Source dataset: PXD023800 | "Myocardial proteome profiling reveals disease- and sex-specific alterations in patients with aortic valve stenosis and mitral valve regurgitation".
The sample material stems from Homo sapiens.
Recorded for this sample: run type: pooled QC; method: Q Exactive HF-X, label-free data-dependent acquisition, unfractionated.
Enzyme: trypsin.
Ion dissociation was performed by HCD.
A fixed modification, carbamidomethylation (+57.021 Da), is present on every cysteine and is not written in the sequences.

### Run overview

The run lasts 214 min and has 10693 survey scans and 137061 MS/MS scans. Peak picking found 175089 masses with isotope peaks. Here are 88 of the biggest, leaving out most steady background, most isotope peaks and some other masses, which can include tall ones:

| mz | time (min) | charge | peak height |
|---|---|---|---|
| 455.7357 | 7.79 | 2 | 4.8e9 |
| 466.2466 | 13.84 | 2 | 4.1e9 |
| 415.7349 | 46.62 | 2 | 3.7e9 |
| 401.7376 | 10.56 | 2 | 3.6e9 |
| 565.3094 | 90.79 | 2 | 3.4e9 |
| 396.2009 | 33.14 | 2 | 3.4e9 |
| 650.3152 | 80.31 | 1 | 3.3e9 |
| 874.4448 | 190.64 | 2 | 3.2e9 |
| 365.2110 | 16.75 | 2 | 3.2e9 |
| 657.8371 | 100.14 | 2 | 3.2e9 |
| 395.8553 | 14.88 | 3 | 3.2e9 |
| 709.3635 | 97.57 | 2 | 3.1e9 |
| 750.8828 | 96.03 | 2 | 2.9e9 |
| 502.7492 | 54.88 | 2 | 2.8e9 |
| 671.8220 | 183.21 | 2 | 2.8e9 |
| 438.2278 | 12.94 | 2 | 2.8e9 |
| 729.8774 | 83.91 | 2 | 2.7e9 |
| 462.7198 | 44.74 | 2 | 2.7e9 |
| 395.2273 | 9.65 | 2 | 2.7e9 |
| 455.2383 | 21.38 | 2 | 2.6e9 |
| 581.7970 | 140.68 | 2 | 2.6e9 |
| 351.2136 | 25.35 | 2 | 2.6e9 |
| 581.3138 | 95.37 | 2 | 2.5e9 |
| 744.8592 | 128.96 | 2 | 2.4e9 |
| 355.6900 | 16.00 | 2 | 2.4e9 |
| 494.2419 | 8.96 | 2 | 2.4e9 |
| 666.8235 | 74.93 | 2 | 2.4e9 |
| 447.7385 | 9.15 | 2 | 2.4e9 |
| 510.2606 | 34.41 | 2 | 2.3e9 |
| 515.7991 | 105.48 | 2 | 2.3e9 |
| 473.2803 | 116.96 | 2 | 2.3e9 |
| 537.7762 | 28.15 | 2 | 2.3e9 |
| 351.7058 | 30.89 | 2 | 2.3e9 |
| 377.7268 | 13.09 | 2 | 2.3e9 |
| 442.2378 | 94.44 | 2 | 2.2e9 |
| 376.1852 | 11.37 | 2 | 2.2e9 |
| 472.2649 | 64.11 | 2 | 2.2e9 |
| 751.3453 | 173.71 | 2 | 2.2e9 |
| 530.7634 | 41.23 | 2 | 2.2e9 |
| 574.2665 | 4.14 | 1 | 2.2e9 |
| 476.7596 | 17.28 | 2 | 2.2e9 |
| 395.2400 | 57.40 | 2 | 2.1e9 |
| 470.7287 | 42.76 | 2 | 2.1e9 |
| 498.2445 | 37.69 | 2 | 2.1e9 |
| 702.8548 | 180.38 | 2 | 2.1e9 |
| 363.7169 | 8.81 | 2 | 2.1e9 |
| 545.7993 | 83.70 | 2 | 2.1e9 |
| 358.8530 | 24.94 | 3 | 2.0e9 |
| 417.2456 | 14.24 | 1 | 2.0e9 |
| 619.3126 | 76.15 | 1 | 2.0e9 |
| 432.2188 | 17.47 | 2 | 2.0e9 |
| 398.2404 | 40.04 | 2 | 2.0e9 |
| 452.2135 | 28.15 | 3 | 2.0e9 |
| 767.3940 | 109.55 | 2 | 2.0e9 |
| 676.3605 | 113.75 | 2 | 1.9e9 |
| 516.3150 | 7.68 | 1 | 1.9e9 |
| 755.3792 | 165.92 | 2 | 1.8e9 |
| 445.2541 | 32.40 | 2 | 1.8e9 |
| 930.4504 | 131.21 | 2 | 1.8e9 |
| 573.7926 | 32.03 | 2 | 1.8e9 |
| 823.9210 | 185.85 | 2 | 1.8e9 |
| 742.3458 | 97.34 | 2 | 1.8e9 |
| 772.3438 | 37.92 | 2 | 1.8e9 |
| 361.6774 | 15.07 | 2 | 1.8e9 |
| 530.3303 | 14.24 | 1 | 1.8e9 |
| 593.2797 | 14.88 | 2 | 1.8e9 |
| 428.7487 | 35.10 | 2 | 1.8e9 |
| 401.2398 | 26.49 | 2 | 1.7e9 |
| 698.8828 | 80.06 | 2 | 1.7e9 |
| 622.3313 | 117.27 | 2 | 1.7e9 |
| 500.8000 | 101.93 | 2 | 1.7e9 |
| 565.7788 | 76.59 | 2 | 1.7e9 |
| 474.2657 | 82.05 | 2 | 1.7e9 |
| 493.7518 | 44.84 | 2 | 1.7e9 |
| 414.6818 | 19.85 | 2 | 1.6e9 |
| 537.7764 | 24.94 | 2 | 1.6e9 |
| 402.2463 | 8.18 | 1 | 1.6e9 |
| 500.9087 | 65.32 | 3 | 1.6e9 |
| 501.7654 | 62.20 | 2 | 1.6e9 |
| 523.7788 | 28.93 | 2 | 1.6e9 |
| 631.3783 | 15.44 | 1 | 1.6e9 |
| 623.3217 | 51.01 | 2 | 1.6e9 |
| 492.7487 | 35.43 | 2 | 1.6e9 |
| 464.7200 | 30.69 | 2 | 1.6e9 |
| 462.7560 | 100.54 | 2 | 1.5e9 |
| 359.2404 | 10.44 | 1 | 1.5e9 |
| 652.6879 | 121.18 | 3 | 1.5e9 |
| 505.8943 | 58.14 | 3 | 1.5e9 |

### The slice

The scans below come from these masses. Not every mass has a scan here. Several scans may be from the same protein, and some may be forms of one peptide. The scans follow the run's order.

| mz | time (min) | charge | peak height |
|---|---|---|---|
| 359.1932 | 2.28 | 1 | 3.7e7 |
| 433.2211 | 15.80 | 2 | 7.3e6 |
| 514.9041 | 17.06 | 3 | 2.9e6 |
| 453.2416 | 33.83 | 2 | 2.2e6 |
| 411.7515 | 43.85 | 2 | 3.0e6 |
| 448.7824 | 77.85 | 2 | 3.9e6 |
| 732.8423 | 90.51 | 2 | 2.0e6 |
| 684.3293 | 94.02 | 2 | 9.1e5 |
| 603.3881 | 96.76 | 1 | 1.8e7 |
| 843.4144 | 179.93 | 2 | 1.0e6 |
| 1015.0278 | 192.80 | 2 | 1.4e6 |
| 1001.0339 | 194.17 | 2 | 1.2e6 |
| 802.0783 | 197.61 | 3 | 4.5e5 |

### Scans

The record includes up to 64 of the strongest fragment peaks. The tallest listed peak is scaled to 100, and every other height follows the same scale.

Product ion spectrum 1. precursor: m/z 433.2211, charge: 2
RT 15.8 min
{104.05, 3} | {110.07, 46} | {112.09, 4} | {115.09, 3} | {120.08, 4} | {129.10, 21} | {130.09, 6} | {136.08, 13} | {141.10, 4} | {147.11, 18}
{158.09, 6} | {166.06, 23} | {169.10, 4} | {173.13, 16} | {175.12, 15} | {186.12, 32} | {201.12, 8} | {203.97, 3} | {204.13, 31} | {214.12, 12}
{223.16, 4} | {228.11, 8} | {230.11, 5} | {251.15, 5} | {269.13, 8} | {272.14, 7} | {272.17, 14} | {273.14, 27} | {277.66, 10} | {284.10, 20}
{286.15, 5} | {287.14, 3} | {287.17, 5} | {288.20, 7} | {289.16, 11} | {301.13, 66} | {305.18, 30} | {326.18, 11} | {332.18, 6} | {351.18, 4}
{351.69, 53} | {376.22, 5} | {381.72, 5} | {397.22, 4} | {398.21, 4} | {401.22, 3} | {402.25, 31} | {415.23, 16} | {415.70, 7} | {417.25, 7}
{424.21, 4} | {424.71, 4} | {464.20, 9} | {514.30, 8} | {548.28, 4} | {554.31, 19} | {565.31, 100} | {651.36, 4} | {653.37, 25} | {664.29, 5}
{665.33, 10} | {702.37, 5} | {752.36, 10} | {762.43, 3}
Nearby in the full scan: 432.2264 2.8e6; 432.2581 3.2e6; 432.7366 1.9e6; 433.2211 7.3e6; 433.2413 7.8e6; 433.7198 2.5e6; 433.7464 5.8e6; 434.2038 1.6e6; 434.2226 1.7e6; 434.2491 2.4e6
Best hit: YHYLGGR
ID confidence: confident, 99%
Labelled peaks: H immonium at 110.07 | R-17 immonium at 112.09 | Y immonium at 136.08 | y1-17 at 158.09 | y1 at 175.12 | y3-17 at 272.14 | a2 at 273.14 | y3 at 289.16 | b2 at 301.13 | y6(2+) at 351.69 | y4 at 402.25 | prec-18(2+) at 424.21 | prec-17(2+) at 424.71 | b3 at 464.20 | y5-17 at 548.28 | y5 at 565.31 | y6 at 702.37

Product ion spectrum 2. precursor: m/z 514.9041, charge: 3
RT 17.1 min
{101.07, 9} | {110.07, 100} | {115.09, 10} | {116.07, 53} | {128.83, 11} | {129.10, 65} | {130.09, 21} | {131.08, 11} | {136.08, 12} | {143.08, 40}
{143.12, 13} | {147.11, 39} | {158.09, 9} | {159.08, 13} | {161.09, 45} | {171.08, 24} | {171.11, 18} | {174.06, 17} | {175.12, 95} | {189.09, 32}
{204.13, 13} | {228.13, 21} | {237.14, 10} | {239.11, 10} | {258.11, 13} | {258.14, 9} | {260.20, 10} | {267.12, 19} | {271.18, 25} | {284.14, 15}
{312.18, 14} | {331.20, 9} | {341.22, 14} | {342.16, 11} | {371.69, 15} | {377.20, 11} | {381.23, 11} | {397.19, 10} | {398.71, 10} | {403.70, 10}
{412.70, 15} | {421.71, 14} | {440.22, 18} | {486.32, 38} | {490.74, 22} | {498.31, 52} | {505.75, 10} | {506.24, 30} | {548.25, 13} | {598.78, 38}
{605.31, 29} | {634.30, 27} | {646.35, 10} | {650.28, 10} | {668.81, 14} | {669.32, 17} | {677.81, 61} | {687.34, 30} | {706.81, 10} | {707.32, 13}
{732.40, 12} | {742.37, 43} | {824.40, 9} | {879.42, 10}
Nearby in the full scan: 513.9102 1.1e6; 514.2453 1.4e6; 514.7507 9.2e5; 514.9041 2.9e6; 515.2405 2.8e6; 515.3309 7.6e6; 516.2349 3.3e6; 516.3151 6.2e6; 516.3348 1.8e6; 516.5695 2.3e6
Best hit: STSATDTHHVEMAR
ID confidence: confident, 99%
Labelled peaks: H immonium at 110.07 | int. SA-28 at 131.08 | y1-17 at 158.09 | int. SA at 159.08 | a2 at 161.09 | b2-18 at 171.08 | y1 at 175.12 | b2 at 189.09 | int. HV at 237.14 | int. TH at 239.11 | b3-18 at 258.11 | y6(2+) at 371.69 | y3 at 377.20 | y7(2+) at 440.22 | y8(2+) at 490.74 | y4 at 506.24 | y9(2+) at 548.25 | y10(2+) at 598.78 | y5 at 605.31 | y11(2+) at 634.30 | y12-18(2+) at 668.81 | y12(2+) at 677.81 | y6 at 742.37 | y7 at 879.42

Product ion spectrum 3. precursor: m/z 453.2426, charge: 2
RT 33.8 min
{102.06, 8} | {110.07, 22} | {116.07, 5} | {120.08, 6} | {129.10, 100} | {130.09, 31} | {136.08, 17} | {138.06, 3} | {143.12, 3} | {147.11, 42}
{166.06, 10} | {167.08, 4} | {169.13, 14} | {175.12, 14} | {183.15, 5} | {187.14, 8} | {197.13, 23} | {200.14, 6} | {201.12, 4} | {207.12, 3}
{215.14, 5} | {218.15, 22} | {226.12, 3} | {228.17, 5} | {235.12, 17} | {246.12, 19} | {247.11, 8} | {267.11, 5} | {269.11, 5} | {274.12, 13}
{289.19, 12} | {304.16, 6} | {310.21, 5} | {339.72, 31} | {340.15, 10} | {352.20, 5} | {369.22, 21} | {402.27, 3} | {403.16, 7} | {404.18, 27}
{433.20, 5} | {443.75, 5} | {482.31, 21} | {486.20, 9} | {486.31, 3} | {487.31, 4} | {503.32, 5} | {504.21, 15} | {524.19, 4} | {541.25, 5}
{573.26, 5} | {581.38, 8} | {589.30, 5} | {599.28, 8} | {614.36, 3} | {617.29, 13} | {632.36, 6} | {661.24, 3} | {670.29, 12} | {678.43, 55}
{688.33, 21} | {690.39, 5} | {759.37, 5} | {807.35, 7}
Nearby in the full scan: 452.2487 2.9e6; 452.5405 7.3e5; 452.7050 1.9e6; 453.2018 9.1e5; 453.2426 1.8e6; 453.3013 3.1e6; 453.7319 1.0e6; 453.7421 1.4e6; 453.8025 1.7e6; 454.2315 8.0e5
Best hit: M[Oxidation]SPATIAAK
ID confidence: likely, 80%
Other candidates: anything else, unlikely, 20%
Labelled peaks: y1-18 at 129.10 | y1-17 at 130.09 | y1 at 147.11 | y2-18 at 200.14 | y2-17 at 201.12 | y2 at 218.15 | y3 at 289.19 | y4 at 402.27 | b4 at 403.16 | b5-18 at 486.20 | y5 at 503.32 | b5 at 504.21 | a6 at 589.30 | b6-18 at 599.28 | b6 at 617.29 | b7 at 688.33 | b8 at 759.37
Probable co-eluting peptide: KVPVIPPR [z=2] - y1 at 175.12 | b2 at 228.17 | y3 at 369.22 | y4 at 482.31 | y5 at 581.38 | y6 at 678.43

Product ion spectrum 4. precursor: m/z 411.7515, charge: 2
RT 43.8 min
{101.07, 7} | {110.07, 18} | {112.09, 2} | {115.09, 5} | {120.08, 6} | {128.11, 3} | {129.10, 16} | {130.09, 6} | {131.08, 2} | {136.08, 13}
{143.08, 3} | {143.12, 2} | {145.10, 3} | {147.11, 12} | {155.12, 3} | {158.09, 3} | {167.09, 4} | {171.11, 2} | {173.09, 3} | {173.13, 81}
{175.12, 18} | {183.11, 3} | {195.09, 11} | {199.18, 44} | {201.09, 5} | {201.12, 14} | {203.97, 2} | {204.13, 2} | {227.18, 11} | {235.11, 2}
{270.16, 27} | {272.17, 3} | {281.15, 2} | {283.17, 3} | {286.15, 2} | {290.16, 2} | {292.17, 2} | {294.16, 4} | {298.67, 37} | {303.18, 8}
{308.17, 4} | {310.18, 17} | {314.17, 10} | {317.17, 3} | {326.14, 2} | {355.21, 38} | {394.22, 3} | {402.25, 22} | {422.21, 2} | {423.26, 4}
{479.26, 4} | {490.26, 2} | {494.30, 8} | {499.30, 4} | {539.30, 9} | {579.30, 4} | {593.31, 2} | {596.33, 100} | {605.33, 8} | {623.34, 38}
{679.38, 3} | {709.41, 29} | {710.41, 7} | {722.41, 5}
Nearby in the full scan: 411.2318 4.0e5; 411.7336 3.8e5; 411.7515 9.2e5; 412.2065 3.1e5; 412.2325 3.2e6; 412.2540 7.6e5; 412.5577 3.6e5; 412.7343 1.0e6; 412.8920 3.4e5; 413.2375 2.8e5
Best hit: ILGHVQR
ID confidence: confident, 99%
Labelled peaks: Q immonium at 101.07 | H immonium at 110.07 | R-17 immonium at 112.09 | int. LG-28 at 143.12 | y1-17 at 158.09 | int. GH-28 at 167.09 | int. LG at 171.11 | y1 at 175.12 | int. GH at 195.09 | a2 at 199.18 | b2 at 227.18 | y4(2+) at 270.16 | y2-17 at 286.15 | y5-17(2+) at 290.16 | int. GHV at 294.16 | y5(2+) at 298.67 | y2 at 303.18 | int. LGH at 308.17 | y6(2+) at 355.21 | y3 at 402.25 | int. GHVQ at 422.21 | y4 at 539.30 | y5-17 at 579.30 | y5 at 596.33 | y6 at 709.41

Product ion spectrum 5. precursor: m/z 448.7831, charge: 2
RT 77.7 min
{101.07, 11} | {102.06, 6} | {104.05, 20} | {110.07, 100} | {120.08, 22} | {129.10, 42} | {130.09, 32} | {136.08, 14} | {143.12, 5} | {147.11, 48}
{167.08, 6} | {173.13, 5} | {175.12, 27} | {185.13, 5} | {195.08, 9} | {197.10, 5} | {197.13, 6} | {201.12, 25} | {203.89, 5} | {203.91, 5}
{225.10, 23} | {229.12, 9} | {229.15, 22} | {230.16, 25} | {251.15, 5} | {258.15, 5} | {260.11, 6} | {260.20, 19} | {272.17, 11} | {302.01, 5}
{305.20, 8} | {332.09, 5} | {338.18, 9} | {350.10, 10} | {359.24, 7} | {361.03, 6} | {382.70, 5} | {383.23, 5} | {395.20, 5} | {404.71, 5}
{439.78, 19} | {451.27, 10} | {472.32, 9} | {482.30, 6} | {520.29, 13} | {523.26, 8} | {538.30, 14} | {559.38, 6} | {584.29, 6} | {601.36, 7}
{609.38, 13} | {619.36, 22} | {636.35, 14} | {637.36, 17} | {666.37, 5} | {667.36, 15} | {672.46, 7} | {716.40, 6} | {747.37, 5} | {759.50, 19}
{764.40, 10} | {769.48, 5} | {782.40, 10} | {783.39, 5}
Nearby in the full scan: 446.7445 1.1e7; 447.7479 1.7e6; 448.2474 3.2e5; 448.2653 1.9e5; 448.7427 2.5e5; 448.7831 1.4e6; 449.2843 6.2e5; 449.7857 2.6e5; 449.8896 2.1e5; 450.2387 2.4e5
Best hit: HSILSVLK
ID confidence: confident, 99%
Labelled peaks: H immonium at 110.07 | y1-18 at 129.10 | y1-17 at 130.09 | y1 at 147.11 | int. SI-28 at 173.13 | a2 at 197.10 | int. SI at 201.12 | b2 at 225.10 | y2 at 260.20 | b3 at 338.18 | prec-18(2+) at 439.78 | b4 at 451.27 | b5-18 at 520.29 | b5 at 538.30 | y5 at 559.38 | b6-18 at 619.36 | b6 at 637.36 | y6 at 672.46 | y7 at 759.50

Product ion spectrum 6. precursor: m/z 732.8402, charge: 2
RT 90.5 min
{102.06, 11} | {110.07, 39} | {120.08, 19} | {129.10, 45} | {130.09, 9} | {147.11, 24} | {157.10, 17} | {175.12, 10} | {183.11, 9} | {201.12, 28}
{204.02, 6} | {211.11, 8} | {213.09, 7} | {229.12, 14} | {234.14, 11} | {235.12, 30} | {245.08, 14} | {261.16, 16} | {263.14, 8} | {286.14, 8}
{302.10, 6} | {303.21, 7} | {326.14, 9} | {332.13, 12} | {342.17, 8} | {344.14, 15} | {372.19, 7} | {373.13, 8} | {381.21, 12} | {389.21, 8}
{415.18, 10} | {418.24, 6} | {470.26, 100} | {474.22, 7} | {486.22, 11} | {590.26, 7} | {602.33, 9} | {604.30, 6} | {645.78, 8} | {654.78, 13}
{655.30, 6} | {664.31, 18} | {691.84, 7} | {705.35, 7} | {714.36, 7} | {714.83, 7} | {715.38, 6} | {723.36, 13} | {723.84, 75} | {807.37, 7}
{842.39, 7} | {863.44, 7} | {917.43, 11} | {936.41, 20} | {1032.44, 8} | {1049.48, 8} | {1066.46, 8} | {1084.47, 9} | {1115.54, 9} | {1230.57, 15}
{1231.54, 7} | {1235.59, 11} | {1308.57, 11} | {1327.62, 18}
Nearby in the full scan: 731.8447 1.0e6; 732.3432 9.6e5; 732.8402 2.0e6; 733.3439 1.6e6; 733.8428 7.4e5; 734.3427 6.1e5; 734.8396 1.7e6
Best hit: HPDSSVNFAEFSK
ID confidence: likely, 65%
Other candidates: HPDASVNFSEFSK, unlikely, 35%
Different peptides fit this precursor.
Labelled peaks (best match): E immonium at 102.06 | H immonium at 110.07 | F immonium at 120.08 | y1-18 at 129.10 | y1-17 at 130.09 | y1 at 147.11 | y2 at 234.14 | b2 at 235.12 | b3-18 at 332.13 | y3 at 381.21 | int. PDSSV at 486.22 | y12(2+) at 664.31 | prec-18(2+) at 723.84 | b10-18 at 1066.46 | b10 at 1084.47 | y10 at 1115.54 | y11 at 1230.57 | b11 at 1231.54 | y12 at 1327.62

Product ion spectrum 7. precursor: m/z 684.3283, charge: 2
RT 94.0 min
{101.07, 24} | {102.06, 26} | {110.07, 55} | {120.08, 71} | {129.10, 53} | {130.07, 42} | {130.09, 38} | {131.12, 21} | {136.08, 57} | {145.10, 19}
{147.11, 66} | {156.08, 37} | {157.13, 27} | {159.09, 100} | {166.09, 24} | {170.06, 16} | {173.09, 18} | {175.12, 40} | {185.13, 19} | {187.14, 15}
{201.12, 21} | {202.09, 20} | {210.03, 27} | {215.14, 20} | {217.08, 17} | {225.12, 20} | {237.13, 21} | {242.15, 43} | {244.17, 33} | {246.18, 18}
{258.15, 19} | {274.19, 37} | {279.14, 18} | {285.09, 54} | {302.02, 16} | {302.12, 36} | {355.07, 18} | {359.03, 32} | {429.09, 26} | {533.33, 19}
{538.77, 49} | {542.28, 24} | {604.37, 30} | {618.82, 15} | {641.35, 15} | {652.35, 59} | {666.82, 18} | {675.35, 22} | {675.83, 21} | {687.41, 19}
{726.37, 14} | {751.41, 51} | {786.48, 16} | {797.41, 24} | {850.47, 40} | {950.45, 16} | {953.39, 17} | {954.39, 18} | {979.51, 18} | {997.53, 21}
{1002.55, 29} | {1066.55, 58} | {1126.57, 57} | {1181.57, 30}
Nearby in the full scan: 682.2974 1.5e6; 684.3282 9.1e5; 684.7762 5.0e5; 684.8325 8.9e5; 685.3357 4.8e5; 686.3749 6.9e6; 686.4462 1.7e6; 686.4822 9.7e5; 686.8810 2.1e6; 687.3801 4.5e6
Best hit: WDSEVM[Oxidation]ASTVVK
ID confidence: confident, 99%
Labelled peaks: E immonium at 102.06 | y1-18 at 129.10 | y1-17 at 130.09 | y1 at 147.11 | W immonium at 159.09 | y2 at 246.18 | b2 at 302.12 | y5 at 533.33 | y6 at 604.37 | y7-64 at 687.41 | y7 at 751.41 | y8-64 at 786.48 | y8 at 850.47 | y9 at 979.51 | y10-64 at 1002.55 | y10 at 1066.55

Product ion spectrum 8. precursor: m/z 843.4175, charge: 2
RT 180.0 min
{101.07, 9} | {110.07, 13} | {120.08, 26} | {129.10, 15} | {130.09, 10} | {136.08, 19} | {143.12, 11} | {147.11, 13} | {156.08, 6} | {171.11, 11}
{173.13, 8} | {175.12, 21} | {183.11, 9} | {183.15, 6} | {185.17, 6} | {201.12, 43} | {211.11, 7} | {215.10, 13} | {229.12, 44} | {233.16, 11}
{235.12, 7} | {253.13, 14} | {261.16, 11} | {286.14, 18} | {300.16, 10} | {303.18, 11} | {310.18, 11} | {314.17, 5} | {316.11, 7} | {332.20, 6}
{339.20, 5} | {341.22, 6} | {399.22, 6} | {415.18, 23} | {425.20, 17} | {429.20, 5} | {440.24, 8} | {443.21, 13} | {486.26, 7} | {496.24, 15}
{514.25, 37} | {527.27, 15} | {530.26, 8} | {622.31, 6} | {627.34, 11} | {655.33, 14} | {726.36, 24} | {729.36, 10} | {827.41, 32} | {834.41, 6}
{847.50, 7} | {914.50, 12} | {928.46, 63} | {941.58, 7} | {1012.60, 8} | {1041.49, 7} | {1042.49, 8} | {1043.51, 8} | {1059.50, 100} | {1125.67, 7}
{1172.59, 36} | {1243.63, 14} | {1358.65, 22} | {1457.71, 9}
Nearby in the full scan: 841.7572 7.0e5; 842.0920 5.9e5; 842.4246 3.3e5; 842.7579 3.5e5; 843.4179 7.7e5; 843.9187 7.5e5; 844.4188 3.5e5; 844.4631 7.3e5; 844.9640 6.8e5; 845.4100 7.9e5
Best hit: EVVDAIMTTAQSHQR
ID confidence: confident, 99%
Labelled peaks: Q immonium at 101.07 | H immonium at 110.07 | y1 at 175.12 | a2 at 201.12 | b2-18 at 211.11 | int. VD at 215.10 | b2 at 229.12 | int. VDA at 286.14 | int. DAI at 300.16 | y2 at 303.18 | b3-18 at 310.18 | int. VVD at 314.17 | int. VDAI at 399.22 | b4-18 at 425.20 | y3 at 440.24 | b4 at 443.21 | a5 at 486.26 | b5-18 at 496.24 | b5 at 514.25 | y4 at 527.27 | y9(2+) at 530.26 | y11(2+) at 622.31 | b6 at 627.34 | y5 at 655.33 | y6 at 726.36 | y13(2+) at 729.36 | y7 at 827.41 | prec-18(2+) at 834.41 | y8 at 928.46 | y9-18 at 1041.49 | y9-18 isotope at 1042.49 | y9 at 1059.50 | y10 at 1172.59 | y11 at 1243.63 | y12 at 1358.65 | y13 at 1457.71

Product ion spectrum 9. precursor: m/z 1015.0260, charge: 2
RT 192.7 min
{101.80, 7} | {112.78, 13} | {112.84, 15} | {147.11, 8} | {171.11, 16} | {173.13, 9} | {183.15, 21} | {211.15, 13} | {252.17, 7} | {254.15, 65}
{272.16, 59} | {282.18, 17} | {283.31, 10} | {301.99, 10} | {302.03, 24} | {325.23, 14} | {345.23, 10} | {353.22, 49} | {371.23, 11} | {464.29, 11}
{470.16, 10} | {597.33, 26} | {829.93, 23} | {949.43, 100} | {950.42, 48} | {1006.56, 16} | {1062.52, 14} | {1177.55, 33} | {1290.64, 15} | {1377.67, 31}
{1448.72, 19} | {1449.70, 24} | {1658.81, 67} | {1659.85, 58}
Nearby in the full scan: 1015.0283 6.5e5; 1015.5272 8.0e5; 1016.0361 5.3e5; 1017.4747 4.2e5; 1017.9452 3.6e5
Best hit: GLTVPIASIDIPSGW[Dioxidation]DVEK
ID confidence: likely, 80%
Other candidates: anything else, unlikely, 20%
Labelled peaks: y1 at 147.11 | b2 at 171.11 | int. PI-28 at 183.15 | int. PI at 211.15 | b3-18 at 254.15 | b3 at 272.16 | int. PIA at 282.18 | b4-18 at 353.22 | b4 at 371.23 | int. PIASID at 597.33 | y15(2+) at 829.93 | y8 at 949.43 | y9 at 1062.52 | y10 at 1177.55 | y11 at 1290.64 | y12 at 1377.67 | y13 at 1448.72 | y15 at 1658.81

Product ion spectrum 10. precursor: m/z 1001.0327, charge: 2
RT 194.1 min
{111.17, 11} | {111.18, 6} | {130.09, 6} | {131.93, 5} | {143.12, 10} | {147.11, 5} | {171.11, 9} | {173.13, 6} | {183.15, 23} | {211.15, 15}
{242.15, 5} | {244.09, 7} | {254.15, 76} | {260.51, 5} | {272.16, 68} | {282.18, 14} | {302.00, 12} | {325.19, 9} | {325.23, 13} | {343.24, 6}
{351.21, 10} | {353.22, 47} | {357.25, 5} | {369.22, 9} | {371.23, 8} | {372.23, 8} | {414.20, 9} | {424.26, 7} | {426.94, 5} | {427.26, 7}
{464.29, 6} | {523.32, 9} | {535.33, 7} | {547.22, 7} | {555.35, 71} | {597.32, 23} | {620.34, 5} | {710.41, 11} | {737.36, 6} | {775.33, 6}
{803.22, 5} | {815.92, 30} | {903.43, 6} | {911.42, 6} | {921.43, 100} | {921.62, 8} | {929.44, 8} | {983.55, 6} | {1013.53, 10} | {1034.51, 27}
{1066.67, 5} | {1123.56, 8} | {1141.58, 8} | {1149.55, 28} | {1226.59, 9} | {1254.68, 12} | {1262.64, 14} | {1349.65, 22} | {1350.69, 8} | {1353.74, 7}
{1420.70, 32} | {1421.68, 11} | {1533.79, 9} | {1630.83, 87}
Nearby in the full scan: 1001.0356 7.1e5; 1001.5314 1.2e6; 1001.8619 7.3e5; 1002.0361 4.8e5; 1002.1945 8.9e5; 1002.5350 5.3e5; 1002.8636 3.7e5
Best hit: GLTVPIASIDIPSGW[Trp->Kynurenin]DVEK
ID confidence: likely, 80%
Other candidates: anything else, unlikely, 20%
Labelled peaks: y1-17 at 130.09 | a2 at 143.12 | y1 at 147.11 | b2 at 171.11 | int. PI-28 at 183.15 | int. PI at 211.15 | b3-18 at 254.15 | b3 at 272.16 | int. PIA at 282.18 | b4-18 at 353.22 | int. PIAS at 369.22 | b4 at 371.23 | int. PSGW[Trp->Kynurenin]D at 547.22 | int. PIASID at 597.32 | y6 at 737.36 | y15(2+) at 815.92 | y8-18 at 903.43 | y8 at 921.43 | y9 at 1034.51 | y10 at 1149.55 | y11 at 1262.64 | y12 at 1349.65 | y13 at 1420.70 | y14 at 1533.79 | y15 at 1630.83

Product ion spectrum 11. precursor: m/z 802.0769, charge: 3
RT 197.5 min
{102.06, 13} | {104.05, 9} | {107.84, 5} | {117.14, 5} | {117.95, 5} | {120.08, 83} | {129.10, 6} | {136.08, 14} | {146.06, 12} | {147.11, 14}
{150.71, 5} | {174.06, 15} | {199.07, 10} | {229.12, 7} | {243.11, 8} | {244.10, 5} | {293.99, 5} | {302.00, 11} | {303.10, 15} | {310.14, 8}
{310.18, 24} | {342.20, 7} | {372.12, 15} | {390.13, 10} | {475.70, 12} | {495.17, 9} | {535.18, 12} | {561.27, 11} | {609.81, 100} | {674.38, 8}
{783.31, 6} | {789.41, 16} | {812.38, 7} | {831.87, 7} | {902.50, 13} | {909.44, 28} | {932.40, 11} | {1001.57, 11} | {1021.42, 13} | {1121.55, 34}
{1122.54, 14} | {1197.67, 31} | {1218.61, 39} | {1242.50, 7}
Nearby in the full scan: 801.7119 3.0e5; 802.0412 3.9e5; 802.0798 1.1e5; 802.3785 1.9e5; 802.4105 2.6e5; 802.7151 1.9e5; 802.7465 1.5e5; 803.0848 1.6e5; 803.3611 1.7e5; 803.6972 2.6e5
Best hit: [Acetyl]-MESYDIIANQPVVIDNGSGVIK
ID confidence: probable, 90%
Labelled peaks: E immonium at 102.06 | M immonium at 104.05 | y1-18 at 129.10 | Y immonium at 136.08 | a1 at 146.06 | y1 at 147.11 | b1 at 174.06 | b2 at 303.10 | int. DII at 342.20 | b3-18 at 372.12 | b3 at 390.13 | int. ESYD at 495.17 | b4-18 at 535.18 | y7 at 674.38 | y8 at 789.41 | y9 at 902.50 | y10 at 1001.57 | y12 at 1197.67

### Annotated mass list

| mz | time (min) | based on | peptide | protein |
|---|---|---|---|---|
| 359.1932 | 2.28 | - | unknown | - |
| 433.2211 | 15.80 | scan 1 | YHYLGGR | NAXE |
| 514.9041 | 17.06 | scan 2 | STSATDTHHVEMAR | BCKDK |
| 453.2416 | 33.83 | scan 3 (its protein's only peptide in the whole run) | M[Oxidation]SPATIAAK (uncertain) | MTSS2, if the peptide is right (rests on one peptide) |
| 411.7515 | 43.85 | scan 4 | ILGHVQR | PFKP |
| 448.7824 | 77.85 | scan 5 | HSILSVLK | NAXE |
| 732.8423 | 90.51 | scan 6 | HPDSSVNFAEFSK (uncertain) | HMGB2, if the peptide is right |
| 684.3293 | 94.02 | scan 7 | WDSEVM[Oxidation]ASTVVK | NAXE |
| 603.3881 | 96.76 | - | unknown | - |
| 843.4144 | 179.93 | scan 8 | EVVDAIMTTAQSHQR | PFKP |
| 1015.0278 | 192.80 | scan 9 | GLTVPIASIDIPSGW[Dioxidation]DVEK (uncertain) | NAXE, if the peptide is right |
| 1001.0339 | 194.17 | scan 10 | GLTVPIASIDIPSGW[Trp->Kynurenin]DVEK (uncertain) | NAXE, if the peptide is right |
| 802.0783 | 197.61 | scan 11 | [Acetyl]-MESYDIIANQPVVIDNGSGVIK | ACTR1B |

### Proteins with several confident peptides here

- Scans 1, 5 and 7: 3 peptides of NAD(P)H-hydrate epimerase (NAXE, Q8NCW5). These scans cover residues 47-58, 201-208 and 255-261 of its 288 residues. Scans 9 and 10 may belong here too.
- Scans 4 and 8: 2 peptides of ATP-dependent 6-phosphofructokinase, platelet type (PFKP, Q01813). These scans cover residues 196-210 and 304-310 of its 784 residues.